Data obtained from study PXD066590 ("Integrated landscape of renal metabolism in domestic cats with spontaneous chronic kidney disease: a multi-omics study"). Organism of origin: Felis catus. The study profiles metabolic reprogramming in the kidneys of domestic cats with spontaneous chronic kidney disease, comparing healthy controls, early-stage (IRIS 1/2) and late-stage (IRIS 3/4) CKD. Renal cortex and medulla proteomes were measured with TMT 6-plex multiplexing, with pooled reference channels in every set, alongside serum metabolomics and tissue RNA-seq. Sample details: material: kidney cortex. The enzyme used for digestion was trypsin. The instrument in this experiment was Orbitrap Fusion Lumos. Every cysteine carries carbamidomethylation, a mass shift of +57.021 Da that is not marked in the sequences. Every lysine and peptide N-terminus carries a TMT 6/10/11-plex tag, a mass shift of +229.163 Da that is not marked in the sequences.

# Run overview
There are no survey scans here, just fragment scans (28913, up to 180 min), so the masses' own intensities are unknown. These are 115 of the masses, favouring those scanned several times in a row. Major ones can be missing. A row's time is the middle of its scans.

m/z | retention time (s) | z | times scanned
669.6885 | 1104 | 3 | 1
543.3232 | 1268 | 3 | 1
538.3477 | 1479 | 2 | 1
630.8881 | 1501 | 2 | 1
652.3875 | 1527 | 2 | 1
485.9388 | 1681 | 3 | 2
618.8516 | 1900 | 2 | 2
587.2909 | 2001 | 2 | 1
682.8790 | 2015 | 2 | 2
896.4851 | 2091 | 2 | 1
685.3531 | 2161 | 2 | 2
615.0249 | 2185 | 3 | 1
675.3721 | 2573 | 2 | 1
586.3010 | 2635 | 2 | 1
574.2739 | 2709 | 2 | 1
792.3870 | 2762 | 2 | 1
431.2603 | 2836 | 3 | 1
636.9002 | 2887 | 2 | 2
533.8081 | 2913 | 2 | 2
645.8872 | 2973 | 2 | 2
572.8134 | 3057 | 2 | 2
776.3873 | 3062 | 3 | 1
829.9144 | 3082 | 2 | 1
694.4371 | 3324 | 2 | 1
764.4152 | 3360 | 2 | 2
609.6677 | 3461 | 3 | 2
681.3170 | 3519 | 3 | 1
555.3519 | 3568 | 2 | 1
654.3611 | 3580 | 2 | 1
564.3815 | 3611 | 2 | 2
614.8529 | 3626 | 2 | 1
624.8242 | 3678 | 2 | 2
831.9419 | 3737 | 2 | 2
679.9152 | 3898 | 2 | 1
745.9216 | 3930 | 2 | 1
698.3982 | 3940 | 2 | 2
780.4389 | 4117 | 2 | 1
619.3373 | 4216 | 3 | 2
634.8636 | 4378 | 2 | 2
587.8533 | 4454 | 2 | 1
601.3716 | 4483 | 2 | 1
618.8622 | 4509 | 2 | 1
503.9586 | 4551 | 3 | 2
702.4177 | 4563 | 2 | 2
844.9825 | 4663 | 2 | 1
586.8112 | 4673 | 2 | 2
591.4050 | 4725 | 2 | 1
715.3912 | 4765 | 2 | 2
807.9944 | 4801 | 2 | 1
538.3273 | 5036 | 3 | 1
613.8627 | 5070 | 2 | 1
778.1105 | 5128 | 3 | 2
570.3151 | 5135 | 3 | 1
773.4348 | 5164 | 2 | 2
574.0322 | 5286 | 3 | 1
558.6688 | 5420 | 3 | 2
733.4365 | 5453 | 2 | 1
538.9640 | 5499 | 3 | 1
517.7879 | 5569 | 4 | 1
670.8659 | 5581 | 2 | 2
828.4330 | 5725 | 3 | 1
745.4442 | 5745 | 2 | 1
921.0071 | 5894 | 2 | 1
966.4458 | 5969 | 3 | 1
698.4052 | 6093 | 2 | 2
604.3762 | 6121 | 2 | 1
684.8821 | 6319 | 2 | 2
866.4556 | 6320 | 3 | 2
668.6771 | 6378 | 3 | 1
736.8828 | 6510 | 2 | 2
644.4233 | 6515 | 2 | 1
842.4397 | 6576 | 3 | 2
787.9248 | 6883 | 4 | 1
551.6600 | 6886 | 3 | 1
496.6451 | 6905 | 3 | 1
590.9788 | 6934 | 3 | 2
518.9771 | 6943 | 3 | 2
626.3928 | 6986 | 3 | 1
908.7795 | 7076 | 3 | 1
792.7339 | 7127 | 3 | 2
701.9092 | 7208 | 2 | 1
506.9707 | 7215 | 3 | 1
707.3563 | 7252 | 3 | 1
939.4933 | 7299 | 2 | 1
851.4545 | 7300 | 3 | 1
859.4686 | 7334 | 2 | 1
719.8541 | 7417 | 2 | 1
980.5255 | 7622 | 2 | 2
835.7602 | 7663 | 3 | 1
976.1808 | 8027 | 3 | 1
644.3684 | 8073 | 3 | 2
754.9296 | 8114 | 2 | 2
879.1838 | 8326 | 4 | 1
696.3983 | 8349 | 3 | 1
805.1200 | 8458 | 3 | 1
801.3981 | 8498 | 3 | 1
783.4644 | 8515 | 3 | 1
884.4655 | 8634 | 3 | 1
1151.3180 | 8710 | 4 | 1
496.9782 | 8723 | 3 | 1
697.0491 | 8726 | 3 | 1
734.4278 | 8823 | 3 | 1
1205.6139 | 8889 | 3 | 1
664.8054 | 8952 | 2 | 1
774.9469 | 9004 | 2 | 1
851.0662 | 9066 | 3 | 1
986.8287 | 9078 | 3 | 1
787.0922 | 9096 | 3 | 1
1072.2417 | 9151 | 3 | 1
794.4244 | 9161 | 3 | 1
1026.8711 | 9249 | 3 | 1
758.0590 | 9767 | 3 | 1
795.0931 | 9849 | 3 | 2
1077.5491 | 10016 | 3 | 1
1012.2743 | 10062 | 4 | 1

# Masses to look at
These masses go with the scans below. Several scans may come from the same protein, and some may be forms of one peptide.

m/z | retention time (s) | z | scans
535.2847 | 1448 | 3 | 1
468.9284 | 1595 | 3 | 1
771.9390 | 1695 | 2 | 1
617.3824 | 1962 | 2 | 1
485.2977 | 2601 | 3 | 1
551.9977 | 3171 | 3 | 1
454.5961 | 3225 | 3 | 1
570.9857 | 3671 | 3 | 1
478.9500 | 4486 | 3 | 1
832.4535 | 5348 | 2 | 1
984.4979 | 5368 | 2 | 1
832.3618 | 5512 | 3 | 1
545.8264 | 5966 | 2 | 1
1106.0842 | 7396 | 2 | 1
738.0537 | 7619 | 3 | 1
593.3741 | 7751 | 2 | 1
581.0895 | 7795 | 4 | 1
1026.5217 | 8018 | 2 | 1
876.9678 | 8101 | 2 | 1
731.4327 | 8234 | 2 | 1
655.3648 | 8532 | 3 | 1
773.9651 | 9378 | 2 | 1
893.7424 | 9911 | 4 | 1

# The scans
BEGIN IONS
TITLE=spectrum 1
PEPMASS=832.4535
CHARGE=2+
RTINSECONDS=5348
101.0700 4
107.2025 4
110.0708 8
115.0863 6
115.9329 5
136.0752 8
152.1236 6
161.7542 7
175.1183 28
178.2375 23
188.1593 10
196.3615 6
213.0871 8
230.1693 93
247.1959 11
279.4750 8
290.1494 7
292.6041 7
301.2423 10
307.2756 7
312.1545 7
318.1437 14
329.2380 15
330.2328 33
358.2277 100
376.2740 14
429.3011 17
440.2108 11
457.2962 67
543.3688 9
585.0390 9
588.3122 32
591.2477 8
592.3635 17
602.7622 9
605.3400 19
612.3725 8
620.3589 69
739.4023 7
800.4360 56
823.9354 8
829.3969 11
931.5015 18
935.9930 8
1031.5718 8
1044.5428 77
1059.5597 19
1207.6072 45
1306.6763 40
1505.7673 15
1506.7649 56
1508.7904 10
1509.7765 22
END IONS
Peaks accounted for:
Q immonium 101.0700
Y immonium 136.0752
y1 175.1183
internal PD 213.0871
cleaved tag 230.1693
internal PDV 312.1545
internal PGY 318.1437
a1 330.2328
b1 358.2277
a2 429.3011
internal PDVQ 440.2108
b2 457.2962
y5-NH3 588.3122
a3 592.3635
y5 605.3400
b3 620.3589
parent-NH3++ 823.9354
b6 931.5015
a7 1031.5718
y9 1044.5428
b7 1059.5597
y10 1207.6072
y11 1306.6763
Candidate: QVYPDVQPGYLR, confident, 99%
From: Growth factor receptor bound protein 10 (GRB10, A0ABI7X492)

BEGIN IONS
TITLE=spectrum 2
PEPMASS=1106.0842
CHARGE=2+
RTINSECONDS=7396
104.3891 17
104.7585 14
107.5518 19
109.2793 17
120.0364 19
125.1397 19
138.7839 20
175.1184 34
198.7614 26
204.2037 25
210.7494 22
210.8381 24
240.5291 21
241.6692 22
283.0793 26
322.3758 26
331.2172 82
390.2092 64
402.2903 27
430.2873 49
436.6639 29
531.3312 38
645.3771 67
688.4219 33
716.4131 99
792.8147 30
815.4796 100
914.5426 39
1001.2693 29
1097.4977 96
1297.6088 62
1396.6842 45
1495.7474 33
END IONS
Peaks accounted for:
y1 175.1184
b1 331.2172
y3 390.2092
a2 402.2903
b2 430.2873
b3 531.3312
b4 645.3771
a5 688.4219
b5 716.4131
b6 815.4796
b7 914.5426
y9 1097.4977
y11 1297.6088
y12 1396.6842
y13 1495.7474
Candidate: TVTNAVVTVPAYFNDSQR, confident, 99%
From: Heat shock protein family A (Hsp70) member 8 (HSPA8, A0ABI7YYV4)

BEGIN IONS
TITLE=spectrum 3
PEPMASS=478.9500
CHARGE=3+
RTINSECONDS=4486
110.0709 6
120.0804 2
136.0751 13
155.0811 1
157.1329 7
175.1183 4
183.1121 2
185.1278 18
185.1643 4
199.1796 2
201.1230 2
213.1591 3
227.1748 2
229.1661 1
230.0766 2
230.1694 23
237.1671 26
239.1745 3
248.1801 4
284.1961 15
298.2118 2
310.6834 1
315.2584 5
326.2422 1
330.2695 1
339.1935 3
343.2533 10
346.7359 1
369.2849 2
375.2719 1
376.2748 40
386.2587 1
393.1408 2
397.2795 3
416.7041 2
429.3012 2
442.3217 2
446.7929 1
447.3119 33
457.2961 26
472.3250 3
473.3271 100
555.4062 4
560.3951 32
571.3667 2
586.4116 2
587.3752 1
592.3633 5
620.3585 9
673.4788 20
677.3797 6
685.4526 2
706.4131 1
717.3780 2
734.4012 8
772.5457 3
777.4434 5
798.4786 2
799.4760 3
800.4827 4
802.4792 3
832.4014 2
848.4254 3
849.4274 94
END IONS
Peaks accounted for:
Y immonium 136.0751
internal GGD 230.0766
cleaved tag 230.1694
y2++ 237.1671
a1 315.2584
b1 343.2533
y1 376.2748
internal YGGD 393.1408
a2 429.3012
b2 457.2961
y2 473.3271
y3 586.4116
a3 592.3633
b3 620.3585
b4 677.3797
b5-NH3 717.3780
b5 734.4012
b6-NH3 832.4014
b6 849.4274
Candidate: INYGGDIPK, confident, 99%
From: SEC14 like lipid binding 2 (SEC14L2, A0ABI7YGJ0)

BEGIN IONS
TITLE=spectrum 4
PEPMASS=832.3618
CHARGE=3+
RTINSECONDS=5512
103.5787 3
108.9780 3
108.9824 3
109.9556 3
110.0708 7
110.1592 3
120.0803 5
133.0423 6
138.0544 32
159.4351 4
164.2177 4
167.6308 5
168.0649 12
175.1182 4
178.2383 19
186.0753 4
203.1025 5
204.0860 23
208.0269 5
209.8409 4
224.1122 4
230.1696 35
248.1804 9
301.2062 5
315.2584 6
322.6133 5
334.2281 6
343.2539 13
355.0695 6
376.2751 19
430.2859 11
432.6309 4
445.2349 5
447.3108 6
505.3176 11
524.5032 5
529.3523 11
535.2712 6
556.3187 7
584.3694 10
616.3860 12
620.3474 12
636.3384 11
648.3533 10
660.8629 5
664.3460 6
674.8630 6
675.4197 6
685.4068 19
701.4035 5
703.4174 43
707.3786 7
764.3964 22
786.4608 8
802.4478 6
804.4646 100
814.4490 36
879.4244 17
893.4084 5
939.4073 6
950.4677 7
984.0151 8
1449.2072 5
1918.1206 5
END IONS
Peaks accounted for: -
Candidate: unidentified

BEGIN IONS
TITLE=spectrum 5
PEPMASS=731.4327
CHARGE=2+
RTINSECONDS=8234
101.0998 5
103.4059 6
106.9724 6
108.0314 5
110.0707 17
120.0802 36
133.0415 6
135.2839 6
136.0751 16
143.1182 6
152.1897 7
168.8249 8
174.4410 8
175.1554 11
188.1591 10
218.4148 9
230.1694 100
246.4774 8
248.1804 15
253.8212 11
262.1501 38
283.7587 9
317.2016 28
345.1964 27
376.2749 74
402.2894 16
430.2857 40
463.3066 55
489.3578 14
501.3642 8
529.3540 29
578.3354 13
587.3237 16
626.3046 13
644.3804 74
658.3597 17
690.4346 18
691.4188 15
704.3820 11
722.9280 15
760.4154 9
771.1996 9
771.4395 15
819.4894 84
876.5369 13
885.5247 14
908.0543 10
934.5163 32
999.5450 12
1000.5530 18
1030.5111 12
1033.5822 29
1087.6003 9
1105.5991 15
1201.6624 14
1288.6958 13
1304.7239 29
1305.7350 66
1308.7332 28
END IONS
Peaks accounted for:
cleaved tag 230.1694
a1 317.2016
b1 345.1964
y1 376.2749
a2 430.2857
y2 463.3066
y3 578.3354
b3 587.3237
b4 658.3597
y4 691.4188
b5 771.4395
b7 999.5450
Candidate: DLEALLN[Deamidated]SK, confident, 99%
From: Lamin A/C (LMNA, A0ABI7X8J7)

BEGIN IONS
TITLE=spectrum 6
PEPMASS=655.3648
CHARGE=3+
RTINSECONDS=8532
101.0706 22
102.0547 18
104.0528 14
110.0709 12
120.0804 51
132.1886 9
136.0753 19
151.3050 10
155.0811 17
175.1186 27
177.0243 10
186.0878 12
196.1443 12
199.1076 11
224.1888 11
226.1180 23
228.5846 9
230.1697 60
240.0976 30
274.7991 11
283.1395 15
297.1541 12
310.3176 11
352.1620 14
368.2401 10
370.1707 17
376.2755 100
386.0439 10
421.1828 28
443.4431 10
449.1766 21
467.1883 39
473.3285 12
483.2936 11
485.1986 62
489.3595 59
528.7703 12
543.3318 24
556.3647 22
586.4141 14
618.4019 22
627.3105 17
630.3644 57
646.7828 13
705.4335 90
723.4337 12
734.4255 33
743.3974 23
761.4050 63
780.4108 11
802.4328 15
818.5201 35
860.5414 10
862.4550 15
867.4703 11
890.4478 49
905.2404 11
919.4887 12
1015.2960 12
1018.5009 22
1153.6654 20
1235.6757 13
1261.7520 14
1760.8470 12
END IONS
Peaks accounted for:
Q immonium 101.0706
E immonium 102.0547
M immonium 104.0528
cleaved tag 230.1697
y1 376.2755
y2 489.3595
b3 543.3318
y3 618.4019
b4 630.3644
y4 705.4335
b5-H2O 743.3974
b5 761.4050
y5 818.5201
a6 862.4550
b6 890.4478
b7 1018.5009
Candidate: AIESMEQQLSELK, confident, 99%
From: Nucleoprotein TPR (TPR, A0ABI7WAT2)

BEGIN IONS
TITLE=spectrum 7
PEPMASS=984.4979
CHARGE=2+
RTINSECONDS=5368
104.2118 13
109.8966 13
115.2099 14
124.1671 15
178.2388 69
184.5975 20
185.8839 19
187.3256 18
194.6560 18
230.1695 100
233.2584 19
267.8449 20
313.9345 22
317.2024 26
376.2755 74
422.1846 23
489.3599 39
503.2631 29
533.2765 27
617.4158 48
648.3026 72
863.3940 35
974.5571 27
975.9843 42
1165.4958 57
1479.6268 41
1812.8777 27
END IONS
Peaks accounted for:
cleaved tag 230.1695
b1 317.2024
y1 376.2755
y2 489.3599
b3 533.2765
y3 617.4158
b4 648.3026
b6 863.3940
y6 974.5571
parent-NH3++ 975.9843
b9 1165.4958
b11 1479.6268
Candidate: SSEDQSMGNWQIK, confident, 99%
From: Lamin A/C (LMNA, A0ABI7X8J7)

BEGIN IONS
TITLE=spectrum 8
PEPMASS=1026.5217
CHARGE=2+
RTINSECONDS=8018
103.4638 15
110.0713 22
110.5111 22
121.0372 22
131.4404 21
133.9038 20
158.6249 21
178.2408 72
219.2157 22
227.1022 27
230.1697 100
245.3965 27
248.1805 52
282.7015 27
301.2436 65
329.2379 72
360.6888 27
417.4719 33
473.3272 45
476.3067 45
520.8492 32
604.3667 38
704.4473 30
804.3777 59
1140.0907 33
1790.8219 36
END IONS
Peaks accounted for:
cleaved tag 230.1697
a1 301.2436
b1 329.2379
b2 476.3067
b3 604.3667
y9 804.3777
Candidate: VFQVLETSDLGCGAGGGR, tentative, 60%
From: Complement C5 (C5, A0ABI7X0N2), if the peptide is right

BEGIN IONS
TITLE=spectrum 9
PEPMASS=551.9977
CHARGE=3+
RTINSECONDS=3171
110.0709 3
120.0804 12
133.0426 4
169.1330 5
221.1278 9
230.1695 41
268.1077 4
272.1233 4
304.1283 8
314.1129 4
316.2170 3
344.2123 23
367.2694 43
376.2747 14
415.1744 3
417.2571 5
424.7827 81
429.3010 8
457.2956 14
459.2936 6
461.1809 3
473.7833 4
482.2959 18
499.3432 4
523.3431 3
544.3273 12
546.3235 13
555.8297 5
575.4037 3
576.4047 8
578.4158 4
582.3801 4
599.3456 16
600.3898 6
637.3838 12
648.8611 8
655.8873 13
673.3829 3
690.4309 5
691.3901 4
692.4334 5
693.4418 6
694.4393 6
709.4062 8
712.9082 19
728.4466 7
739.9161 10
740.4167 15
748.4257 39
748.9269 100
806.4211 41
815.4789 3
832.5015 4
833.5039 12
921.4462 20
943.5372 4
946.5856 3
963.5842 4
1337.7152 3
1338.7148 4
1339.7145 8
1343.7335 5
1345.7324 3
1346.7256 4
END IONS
Peaks accounted for:
F immonium 120.0804
cleaved tag 230.1695
a1 316.2170
b1 344.2123
y2++ 367.2694
y1 376.2747
y3++ 424.7827
a2 429.3010
b2 457.2956
y4-NH3++ 473.7833
y4++ 482.2959
b3 544.3273
parent-NH3+++ 546.3235
y5++ 555.8297
y6++ 599.3456
y7++ 655.8873
b4-H2O 673.3829
b4 691.3901
b5 806.4211
b6 921.4462
y4 963.5842
Candidate: NISFN[Deamidated]DKK, confident, 99%
From: FERM domain-containing protein (EZR, A0ABI7YBG6)

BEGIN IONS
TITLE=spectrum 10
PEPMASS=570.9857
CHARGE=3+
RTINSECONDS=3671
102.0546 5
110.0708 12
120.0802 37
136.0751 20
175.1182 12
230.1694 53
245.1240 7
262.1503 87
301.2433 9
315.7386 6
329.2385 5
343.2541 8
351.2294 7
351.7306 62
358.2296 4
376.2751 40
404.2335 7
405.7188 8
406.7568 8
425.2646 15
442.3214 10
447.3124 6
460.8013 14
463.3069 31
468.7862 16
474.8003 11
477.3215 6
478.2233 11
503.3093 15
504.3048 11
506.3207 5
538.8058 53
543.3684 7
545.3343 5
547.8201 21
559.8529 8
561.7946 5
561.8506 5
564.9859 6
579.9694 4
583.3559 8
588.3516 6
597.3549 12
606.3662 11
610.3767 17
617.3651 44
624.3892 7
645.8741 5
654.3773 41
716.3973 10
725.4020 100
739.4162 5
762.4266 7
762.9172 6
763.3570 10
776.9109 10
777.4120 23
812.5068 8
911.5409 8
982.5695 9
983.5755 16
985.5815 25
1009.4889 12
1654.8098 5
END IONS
Peaks accounted for:
F immonium 120.0802
y1 175.1182
cleaved tag 230.1694
y2-NH3 245.1240
y2 262.1503
b2++ 351.7306
b3++ 425.2646
b4++ 474.8003
y4 478.2233
b5++ 503.3093
b6++ 559.8529
parent-H2O+++ 564.9859
b7++ 617.3651
b9-H2O++ 716.3973
b9++ 725.4020
y7 763.3570
y9 1009.4889
Candidate: KDFVGLDTDSR, confident, 99%
From: Trafficking protein particle complex 9 (TRAPPC9, A0ABI7WEW0)

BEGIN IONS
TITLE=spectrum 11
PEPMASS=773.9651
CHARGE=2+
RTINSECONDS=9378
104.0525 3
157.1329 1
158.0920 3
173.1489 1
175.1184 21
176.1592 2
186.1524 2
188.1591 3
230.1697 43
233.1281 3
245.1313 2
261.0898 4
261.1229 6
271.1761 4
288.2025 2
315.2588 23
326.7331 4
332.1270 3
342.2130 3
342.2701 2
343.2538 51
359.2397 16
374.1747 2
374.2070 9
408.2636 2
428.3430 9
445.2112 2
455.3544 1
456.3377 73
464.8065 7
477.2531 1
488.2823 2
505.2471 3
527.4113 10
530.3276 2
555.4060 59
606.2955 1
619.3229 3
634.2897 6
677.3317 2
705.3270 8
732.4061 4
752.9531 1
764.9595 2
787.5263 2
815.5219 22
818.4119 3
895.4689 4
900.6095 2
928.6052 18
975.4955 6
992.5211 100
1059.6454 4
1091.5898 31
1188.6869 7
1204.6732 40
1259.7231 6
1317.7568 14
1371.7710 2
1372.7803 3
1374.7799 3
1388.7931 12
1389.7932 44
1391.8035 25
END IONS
Peaks accounted for:
M immonium 104.0525
y1-NH3 158.0920
y1 175.1184
cleaved tag 230.1697
internal PY-CO 233.1281
internal LM 245.1313
internal ME 261.0898
internal PY 261.1229
y2-NH3 271.1761
y2 288.2025
a1 315.2588
internal MEA 332.1270
y3-NH3 342.2130
b1 343.2538
y3 359.2397
internal LME 374.1747
internal PYL 374.2070
a2 428.3430
internal LMEA 445.2112
b2 456.3377
y4 488.2823
internal PYLM 505.2471
a3 527.4113
b3 555.4060
y5 619.3229
internal PYLME 634.2897
internal PYLMEA 705.3270
y6 732.4061
parent-H2O++ 764.9595
a5 787.5263
b5 815.5219
y7 895.4689
a6 900.6095
b6 928.6052
y8-NH3 975.4955
y8 992.5211
b7 1059.6454
y9 1091.5898
b8 1188.6869
y10 1204.6732
b9 1259.7231
Candidate: LLVPYLMEAIR, confident, 99%
From: 3-hydroxyacyl-CoA dehydrogenase (HADH, A0ABI7YC58)

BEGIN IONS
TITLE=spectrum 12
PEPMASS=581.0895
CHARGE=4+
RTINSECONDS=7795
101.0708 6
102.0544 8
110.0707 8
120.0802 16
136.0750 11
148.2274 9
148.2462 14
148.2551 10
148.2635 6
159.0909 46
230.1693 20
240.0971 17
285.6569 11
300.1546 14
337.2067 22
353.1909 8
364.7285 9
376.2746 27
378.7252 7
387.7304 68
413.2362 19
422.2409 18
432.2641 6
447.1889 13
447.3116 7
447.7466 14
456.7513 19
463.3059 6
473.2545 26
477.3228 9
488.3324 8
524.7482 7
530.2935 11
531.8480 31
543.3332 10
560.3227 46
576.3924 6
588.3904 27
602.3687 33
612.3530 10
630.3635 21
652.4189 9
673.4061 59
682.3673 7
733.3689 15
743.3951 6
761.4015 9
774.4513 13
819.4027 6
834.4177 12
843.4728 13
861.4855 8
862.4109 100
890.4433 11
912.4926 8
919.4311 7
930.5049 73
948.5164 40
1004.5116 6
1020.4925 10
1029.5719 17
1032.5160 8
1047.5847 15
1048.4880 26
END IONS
Compared with scan 6, the neutral mass is about 357.26 Da heavier. Shared peaks include that scan's b3, b4, b5, b6 and y1.
Peaks accounted for:
Q immonium 101.0708
E immonium 102.0544
cleaved tag 230.1693
y1 376.2746
y4++ 488.3324
y5++ 531.8480
b3 543.3332
y6++ 588.3904
a4 602.3687
b4-H2O 612.3530
b4 630.3635
y7++ 652.4189
b5-H2O 743.3951
b5 761.4015
parent+++ 774.4513
b6 890.4433
Candidate: AIESMEQQLSELKK, fairly confident, 90%
From: Nucleoprotein TPR (TPR, A0ABI7WAT2)

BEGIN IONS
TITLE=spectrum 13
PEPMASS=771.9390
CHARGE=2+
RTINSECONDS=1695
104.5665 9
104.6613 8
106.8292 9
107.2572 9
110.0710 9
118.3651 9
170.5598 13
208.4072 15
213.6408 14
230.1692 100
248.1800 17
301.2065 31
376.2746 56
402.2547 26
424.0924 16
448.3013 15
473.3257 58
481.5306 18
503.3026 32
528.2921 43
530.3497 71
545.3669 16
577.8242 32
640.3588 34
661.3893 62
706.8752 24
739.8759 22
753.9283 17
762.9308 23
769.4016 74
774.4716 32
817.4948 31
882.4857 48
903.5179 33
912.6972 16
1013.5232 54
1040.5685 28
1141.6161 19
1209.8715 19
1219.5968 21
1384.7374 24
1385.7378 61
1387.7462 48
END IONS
Peaks accounted for:
H immonium 110.0710
cleaved tag 230.1692
b1 301.2065
y1 376.2746
b2 402.2547
y2 473.3257
b3 503.3026
y3 530.3497
b4 640.3588
y4 661.3893
parent-H2O++ 762.9308
b5 769.4016
y5 774.4716
b6 882.4857
y6 903.5179
b7 1013.5232
y7 1040.5685
y8 1141.6161
Candidate: ATTHEIMGPK, confident, 99%
From: ENTH domain-containing protein (PICALM, A0ABI7YYW7)

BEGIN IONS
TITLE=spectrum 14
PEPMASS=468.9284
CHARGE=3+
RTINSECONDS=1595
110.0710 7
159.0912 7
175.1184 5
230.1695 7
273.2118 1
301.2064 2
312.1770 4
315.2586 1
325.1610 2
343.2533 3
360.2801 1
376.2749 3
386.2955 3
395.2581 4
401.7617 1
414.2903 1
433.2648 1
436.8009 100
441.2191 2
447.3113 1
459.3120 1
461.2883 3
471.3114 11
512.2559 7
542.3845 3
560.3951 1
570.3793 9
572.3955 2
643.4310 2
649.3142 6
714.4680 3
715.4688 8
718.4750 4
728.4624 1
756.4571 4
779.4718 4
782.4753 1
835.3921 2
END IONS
Peaks accounted for:
H immonium 110.0710
W immonium 159.0912
y1 175.1184
cleaved tag 230.1695
y2 312.1770
a1 315.2586
y5++ 325.1610
b1 343.2533
y3 441.2191
b2 471.3114
y4 512.2559
a3 542.3845
b3 570.3793
y5 649.3142
a4 728.4624
b4 756.4571
y6 835.3921
Candidate: IQVWHAEHR, confident, 99%
From: FERM domain-containing protein (EZR, A0ABI7YBG6)

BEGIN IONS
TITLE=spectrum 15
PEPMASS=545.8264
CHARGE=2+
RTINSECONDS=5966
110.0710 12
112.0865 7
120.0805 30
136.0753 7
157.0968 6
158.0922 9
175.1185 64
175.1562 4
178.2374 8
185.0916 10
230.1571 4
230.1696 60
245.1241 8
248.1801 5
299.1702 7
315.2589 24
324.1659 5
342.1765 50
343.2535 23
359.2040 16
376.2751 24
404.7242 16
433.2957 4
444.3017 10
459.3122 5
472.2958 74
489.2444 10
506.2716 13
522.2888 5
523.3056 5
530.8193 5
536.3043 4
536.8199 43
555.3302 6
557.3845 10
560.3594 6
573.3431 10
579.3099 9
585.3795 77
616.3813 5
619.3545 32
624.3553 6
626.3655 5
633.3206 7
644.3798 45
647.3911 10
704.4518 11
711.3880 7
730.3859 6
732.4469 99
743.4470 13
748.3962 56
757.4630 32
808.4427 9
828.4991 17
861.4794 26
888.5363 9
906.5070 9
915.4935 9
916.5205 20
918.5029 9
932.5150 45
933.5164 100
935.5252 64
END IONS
Peaks accounted for:
R-NH3 immonium 112.0865
F immonium 120.0805
internal PS-CO 157.0968
y1-NH3 158.0922
y1 175.1185
internal PS 185.0916
cleaved tag 230.1696
y2-NH3 245.1241
a1 315.2589
y3-NH3 342.1765
b1 343.2535
y3 359.2040
a2 444.3017
b2 472.2958
y4-NH3 489.2444
y4 506.2716
parent-H2O++ 536.8199
a3 557.3845
b3 585.3795
y5 619.3545
a4 704.4518
y6-H2O 730.3859
b4 732.4469
y6 748.3962
Candidate: IEIFPSR, fairly confident, 95%
From: V-type proton ATPase subunit D (A0ABI8AAC6)

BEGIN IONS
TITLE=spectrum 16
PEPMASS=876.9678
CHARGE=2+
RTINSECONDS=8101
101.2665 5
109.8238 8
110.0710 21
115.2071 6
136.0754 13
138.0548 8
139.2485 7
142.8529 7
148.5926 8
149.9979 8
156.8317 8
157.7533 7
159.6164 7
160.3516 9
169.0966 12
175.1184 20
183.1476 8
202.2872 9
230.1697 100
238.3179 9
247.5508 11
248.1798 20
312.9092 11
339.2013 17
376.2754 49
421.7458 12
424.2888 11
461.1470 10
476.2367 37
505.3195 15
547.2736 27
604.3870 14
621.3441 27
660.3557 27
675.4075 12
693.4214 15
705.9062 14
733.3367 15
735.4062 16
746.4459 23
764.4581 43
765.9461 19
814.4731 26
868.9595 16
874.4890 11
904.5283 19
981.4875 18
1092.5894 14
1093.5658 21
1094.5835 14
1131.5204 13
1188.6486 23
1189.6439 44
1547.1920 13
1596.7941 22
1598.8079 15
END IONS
Peaks accounted for:
cleaved tag 230.1697
y1 376.2754
b2 476.2367
y2 505.3195
b3 547.2736
b4 660.3557
b6 874.4890
y7 1093.5658
y8-H2O 1188.6486
Candidate: MDAILTNMEEK, confident, 99%
From: 5-phosphohydroxy-L-lysine phospho-lyase (PHYKPL, A0ABI7ZHG5)

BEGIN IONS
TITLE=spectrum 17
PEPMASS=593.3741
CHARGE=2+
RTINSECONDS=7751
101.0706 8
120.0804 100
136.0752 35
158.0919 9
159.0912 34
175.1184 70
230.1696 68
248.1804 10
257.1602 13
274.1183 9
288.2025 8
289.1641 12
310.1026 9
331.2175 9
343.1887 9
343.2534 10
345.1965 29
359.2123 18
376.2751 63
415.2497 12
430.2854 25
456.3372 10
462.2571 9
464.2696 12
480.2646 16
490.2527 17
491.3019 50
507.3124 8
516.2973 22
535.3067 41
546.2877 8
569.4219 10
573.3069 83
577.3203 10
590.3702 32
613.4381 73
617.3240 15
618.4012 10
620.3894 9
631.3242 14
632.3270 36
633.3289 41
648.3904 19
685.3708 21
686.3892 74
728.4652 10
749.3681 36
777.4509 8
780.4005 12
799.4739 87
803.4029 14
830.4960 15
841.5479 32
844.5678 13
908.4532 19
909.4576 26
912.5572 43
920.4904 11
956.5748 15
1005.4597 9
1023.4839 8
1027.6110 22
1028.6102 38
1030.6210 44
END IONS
Peaks accounted for:
y1-NH3 158.0919
y1 175.1184
cleaved tag 230.1696
y2-NH3 257.1602
b1 345.1965
a2 430.2854
b3 573.3069
y5 613.4381
b4 686.3892
y6 728.4652
b5 799.4739
y7 841.5479
b6 912.5572
Candidate: DIDILIVR, confident, 99%
From: Isocitrate dehydrogenase [NAD] subunit, mitochondrial (IDH3G, A0ABI7VT04)

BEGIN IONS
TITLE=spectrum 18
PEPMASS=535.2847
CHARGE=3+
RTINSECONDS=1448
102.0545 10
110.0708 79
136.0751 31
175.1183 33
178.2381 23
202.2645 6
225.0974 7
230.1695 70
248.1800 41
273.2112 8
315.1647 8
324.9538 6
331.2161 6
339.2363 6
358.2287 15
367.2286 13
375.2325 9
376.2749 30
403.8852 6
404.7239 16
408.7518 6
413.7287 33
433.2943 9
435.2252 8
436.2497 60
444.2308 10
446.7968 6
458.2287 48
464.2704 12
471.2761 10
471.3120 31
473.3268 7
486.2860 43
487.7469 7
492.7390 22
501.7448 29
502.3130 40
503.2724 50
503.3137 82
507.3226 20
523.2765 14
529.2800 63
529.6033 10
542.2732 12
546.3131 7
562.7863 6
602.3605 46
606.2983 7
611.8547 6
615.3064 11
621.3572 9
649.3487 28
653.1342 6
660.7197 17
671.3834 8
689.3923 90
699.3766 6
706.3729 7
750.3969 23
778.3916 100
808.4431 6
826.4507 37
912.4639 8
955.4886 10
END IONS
Peaks accounted for:
E immonium 102.0545
H immonium 110.0708
Y immonium 136.0751
y1 175.1183
internal HS 225.0974
cleaved tag 230.1695
internal SVQ 315.1647
b1 358.2287
y3 375.2325
y7-H2O++ 404.7239
y7++ 413.7287
b5++ 458.2287
b2 486.2860
b6-H2O++ 492.7390
b6++ 501.7448
parent-H2O+++ 529.2800
parent-NH3+++ 529.6033
b7-H2O++ 542.2732
y5 602.3605
b8-H2O++ 606.2983
b8++ 615.3064
a3 621.3572
b3 649.3487
y6-H2O 671.3834
y6 689.3923
a4 750.3969
b4 778.3916
y7-H2O 808.4431
y7 826.4507
y8 955.4886
Candidate: QQYEHSVQISR, confident, 99%
From: SEC14 like lipid binding 2 (SEC14L2, A0ABI7YGJ0)

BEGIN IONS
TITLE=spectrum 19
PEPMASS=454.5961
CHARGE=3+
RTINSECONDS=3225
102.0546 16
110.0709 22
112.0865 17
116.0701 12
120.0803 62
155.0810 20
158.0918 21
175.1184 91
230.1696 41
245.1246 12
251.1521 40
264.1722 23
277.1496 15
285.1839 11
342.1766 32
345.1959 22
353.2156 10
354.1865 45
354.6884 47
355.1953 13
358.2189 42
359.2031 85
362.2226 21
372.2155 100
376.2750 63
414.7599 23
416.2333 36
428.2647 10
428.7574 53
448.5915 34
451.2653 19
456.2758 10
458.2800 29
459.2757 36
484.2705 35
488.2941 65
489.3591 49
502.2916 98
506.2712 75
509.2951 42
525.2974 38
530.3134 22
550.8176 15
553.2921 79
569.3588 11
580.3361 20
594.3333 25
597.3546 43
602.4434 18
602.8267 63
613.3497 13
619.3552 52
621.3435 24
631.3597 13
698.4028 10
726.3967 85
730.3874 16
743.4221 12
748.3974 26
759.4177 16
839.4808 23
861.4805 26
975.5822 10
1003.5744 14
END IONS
Relative to scan 15, this peptide measures about 271.13 Da heavier. The peaks in common include that scan's y1, y3, y4, y5 and y6. Moved by the same mass: scan 15's b2 to 743.4221 (b4 here), b4 to 1003.5744 (b6 here).
Peaks accounted for:
E immonium 102.0546
R-NH3 immonium 112.0865
F immonium 120.0803
y1-NH3 158.0918
y1 175.1184
cleaved tag 230.1696
y2-NH3 245.1246
b2++ 251.1521
y3-NH3 342.1766
b1 345.1959
y3 359.2031
b4++ 372.2155
b5++ 428.7574
parent-H2O+++ 448.5915
b2-NH3 484.2705
b6++ 502.2916
y4 506.2712
y8++ 509.2951
b7++ 550.8176
b8++ 594.3333
b3-NH3 597.3546
y5 619.3552
b4-NH3 726.3967
y6-H2O 730.3874
b4 743.4221
y6 748.3974
b5-NH3 839.4808
y7 861.4805
a6 975.5822
b6 1003.5744
Candidate: DRIEIFPSR, confident, 99%
From: V-type proton ATPase subunit D (A0ABI8AAC6)

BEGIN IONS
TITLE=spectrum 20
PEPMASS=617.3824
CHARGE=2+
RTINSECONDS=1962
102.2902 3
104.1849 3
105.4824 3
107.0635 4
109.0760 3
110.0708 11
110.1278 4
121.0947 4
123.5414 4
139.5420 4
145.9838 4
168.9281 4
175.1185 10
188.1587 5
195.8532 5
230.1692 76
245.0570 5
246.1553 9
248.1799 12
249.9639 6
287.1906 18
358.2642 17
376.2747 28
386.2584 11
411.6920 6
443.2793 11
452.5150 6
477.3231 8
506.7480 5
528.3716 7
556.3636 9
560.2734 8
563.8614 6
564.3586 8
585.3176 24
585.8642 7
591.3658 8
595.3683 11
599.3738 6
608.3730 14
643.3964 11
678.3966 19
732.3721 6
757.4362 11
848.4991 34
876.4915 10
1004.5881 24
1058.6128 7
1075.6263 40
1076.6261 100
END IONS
Peaks accounted for:
cleaved tag 230.1692
b1 287.1906
a2 358.2642
y1 376.2747
b2 386.2584
b3 443.2793
y2 477.3231
a4 528.3716
b4 556.3636
y3 591.3658
parent-H2O++ 608.3730
b5 643.3964
y4 678.3966
b6 757.4362
y6 848.4991
Candidate: GVGLSNTK, confident, 99%
From: heparosan-N-sulfate-glucuronate 5-epimerase (GLCE, A0ABI7ZUZ8)

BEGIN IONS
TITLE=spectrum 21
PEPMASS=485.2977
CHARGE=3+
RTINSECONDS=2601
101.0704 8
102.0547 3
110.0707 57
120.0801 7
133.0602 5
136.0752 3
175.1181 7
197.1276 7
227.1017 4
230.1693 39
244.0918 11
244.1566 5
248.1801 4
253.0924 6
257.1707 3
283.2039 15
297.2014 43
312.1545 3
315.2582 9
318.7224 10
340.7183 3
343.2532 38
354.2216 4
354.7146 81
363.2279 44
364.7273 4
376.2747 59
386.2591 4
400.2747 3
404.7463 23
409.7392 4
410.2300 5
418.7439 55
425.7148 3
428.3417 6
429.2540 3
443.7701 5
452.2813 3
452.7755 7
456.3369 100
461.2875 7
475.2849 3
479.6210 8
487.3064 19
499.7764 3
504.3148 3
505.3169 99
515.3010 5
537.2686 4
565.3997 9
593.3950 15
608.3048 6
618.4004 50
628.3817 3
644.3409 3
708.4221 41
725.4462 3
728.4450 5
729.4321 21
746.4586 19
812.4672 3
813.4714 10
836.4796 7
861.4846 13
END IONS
Peaks accounted for:
Q immonium 101.0704
E immonium 102.0547
H immonium 110.0707
cleaved tag 230.1693
internal DQ 244.0918
y2-H2O++ 244.1566
internal HD 253.0924
b3++ 297.2014
a1 315.2582
b1 343.2532
b4++ 354.7146
y4-H2O++ 364.7273
y1 376.2747
b5-H2O++ 409.7392
b5-NH3++ 410.2300
b5++ 418.7439
a2 428.3417
b2 456.3369
b6++ 475.2849
parent-NH3+++ 479.6210
y2-H2O 487.3064
y6++ 499.7764
y2 505.3169
a3 565.3997
b3 593.3950
y3 618.4004
b4 708.4221
y4-H2O 728.4450
y4-NH3 729.4321
y4 746.4586
b5 836.4796
y5 861.4846
Candidate: LLHDQIEK, confident, 99%
From: Nucleoprotein TPR (TPR, A0ABI7WAT2)

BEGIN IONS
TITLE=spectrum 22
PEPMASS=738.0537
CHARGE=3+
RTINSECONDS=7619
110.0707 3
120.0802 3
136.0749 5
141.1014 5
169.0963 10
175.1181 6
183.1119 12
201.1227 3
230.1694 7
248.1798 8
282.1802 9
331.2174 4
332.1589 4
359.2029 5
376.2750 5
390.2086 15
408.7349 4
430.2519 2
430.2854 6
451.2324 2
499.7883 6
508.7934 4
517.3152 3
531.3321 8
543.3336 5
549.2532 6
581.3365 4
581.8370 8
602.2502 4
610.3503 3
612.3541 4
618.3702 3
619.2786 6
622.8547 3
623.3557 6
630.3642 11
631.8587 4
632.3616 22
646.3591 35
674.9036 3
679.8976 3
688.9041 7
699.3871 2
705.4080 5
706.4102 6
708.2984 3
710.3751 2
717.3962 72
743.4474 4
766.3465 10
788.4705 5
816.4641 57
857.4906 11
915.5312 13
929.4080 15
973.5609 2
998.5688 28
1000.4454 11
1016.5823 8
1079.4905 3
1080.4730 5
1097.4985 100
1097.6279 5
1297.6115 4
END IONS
Compared with scan 2, this peptide measures about 0.99 Da heavier. Shared peaks include scan 2's b1, b2, b3, y1, y3, y9 and y11. Shifted by that mass: scan 2's b4 to 646.3591, b5 to 717.3962, b6 to 816.4641, b7 to 915.5312.
Peaks accounted for:
F immonium 120.0802
Y immonium 136.0749
internal PA-CO 141.1014
internal PA 169.0963
y1 175.1181
internal VT-H2O 183.1119
internal VT 201.1227
cleaved tag 230.1694
b1 331.2174
internal PAY 332.1589
y3 390.2086
b2 430.2854
b3 531.3321
y9++ 549.2532
y5-NH3 602.2502
y5 619.2786
b4 646.3591
b5-H2O 699.3871
internal PAYFND 708.2984
b5 717.3962
y6 766.3465
a6 788.4705
b6 816.4641
b7 915.5312
y7 929.4080
b8-H2O 998.5688
y8 1000.4454
b8 1016.5823
y9-H2O 1079.4905
y9-NH3 1080.4730
y9 1097.4985
b9-H2O 1097.6279
y11 1297.6115
Candidate: TVTN[Deamidated]AVVTVPAYFNDSQR, confident, 99%
From: Heat shock protein family A (Hsp70) member 8 (HSPA8, A0ABI7YYV4)

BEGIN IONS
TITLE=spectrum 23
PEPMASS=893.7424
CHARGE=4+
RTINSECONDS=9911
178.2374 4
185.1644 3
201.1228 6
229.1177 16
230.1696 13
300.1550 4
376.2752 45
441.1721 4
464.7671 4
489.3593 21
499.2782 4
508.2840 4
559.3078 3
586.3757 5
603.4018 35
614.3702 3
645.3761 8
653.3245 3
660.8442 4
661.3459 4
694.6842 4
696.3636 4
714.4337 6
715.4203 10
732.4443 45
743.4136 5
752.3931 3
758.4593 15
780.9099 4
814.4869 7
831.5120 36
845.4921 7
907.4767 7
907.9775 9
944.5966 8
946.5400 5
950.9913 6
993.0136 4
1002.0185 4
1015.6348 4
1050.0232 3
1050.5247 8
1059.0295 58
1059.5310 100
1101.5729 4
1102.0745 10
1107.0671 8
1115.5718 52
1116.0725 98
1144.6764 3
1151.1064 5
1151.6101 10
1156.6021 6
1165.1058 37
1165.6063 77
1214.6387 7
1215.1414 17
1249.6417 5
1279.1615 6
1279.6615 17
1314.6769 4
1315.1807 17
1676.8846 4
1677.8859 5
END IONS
Peaks accounted for:
internal SI 201.1228
internal DL 229.1177
cleaved tag 230.1696
internal VEA 300.1550
y1 376.2752
internal HSTD 441.1721
y2 489.3593
y3-NH3 586.3757
y3 603.4018
b4 645.3761
y4-H2O 714.4337
y4-NH3 715.4203
y4 732.4443
b5 758.4593
y5-NH3 814.4869
y5 831.5120
b6 845.4921
b16++ 907.4767
b16++ isotope 907.9775
y6 944.5966
b7 946.5400
b17++ 950.9913
y7 1015.6348
b19-H2O++ 1050.0232
b19-NH3++ 1050.5247
b19++ 1059.0295
b19++ isotope 1059.5310
b20-NH3++ 1107.0671
b20++ 1115.5718
b20++ isotope 1116.0725
y8 1144.6764
b21-NH3++ 1156.6021
b21++ 1165.1058
b21++ isotope 1165.6063
b22++ 1214.6387
b22++ isotope 1215.1414
b10 1249.6417
b23++ 1279.1615
b24++ 1314.6769
b15 1676.8846
b15 isotope 1677.8859
Candidate: TLNSISTSTDAASVVHSTDLVVEAIVENLK, confident, 99%
From: 3-hydroxyacyl-CoA dehydrogenase (HADH, A0ABI7YC58)

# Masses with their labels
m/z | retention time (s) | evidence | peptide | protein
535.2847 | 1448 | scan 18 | QQYEHSVQISR | SEC14L2
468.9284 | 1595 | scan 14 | IQVWHAEHR | EZR
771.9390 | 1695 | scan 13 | ATTHEIMGPK | PICALM
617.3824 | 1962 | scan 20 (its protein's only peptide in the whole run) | GVGLSNTK | GLCE (rests on one peptide)
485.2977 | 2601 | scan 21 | LLHDQIEK | TPR
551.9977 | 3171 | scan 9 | NISFN[Deamidated]DKK | EZR
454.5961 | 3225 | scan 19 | DRIEIFPSR | V-type proton ATPase subunit D (A0ABI8AAC6)
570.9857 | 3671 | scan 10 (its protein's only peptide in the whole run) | KDFVGLDTDSR | TRAPPC9 (rests on one peptide)
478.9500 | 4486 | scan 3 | INYGGDIPK | SEC14L2
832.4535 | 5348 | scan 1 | QVYPDVQPGYLR | GRB10
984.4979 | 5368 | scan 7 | SSEDQSMGNWQIK | LMNA
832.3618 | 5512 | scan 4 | unknown | -
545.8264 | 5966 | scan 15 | IEIFPSR | V-type proton ATPase subunit D (A0ABI8AAC6)
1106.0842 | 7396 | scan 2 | TVTNAVVTVPAYFNDSQR | HSPA8
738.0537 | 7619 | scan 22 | TVTN[Deamidated]AVVTVPAYFNDSQR | HSPA8
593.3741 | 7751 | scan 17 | DIDILIVR | IDH3G
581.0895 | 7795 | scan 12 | AIESMEQQLSELKK | TPR
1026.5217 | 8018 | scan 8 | VFQVLETSDLGCGAGGGR (uncertain) | Complement C5 (A0ABI7X0N2), if the peptide is right
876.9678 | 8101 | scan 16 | MDAILTNMEEK | PHYKPL
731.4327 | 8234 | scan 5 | DLEALLN[Deamidated]SK | LMNA
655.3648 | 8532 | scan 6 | AIESMEQQLSELK | TPR
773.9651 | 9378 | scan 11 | LLVPYLMEAIR | HADH
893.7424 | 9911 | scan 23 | TLNSISTSTDAASVVHSTDLVVEAIVENLK | HADH

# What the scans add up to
- Scans 3 and 18: 2 peptides of SEC14 like lipid binding 2 (SEC14L2, A0ABI7YGJ0). These scans cover residues 258-266 and 276-286 of its 403 residues.
- Scans 5 and 7: 2 peptides of Lamin A/C (LMNA, A0ABI7X8J7). These scans cover residues 136-144 and 458-470 of its 634 residues.
- Scans 6, 12 and 21: 3 peptides of Nucleoprotein TPR (TPR, A0ABI7WAT2). These scans cover residues 1161-1174 and 1294-1301 of its 2498 residues.
- Scans 9 and 14: 2 peptides of FERM domain-containing protein (EZR, A0ABI7YBG6). These scans cover residues 172-180 and 247-254 of its 603 residues.
- Scans 11 and 23: 2 peptides of 3-hydroxyacyl-CoA dehydrogenase (HADH, A0ABI7YC58). These scans cover residues 96-125 and 222-232 of its 314 residues.
- Scans 15 and 19: 2 peptides of V-type proton ATPase subunit D (A0ABI8AAC6). These scans cover residues 5-13 of its 109 residues.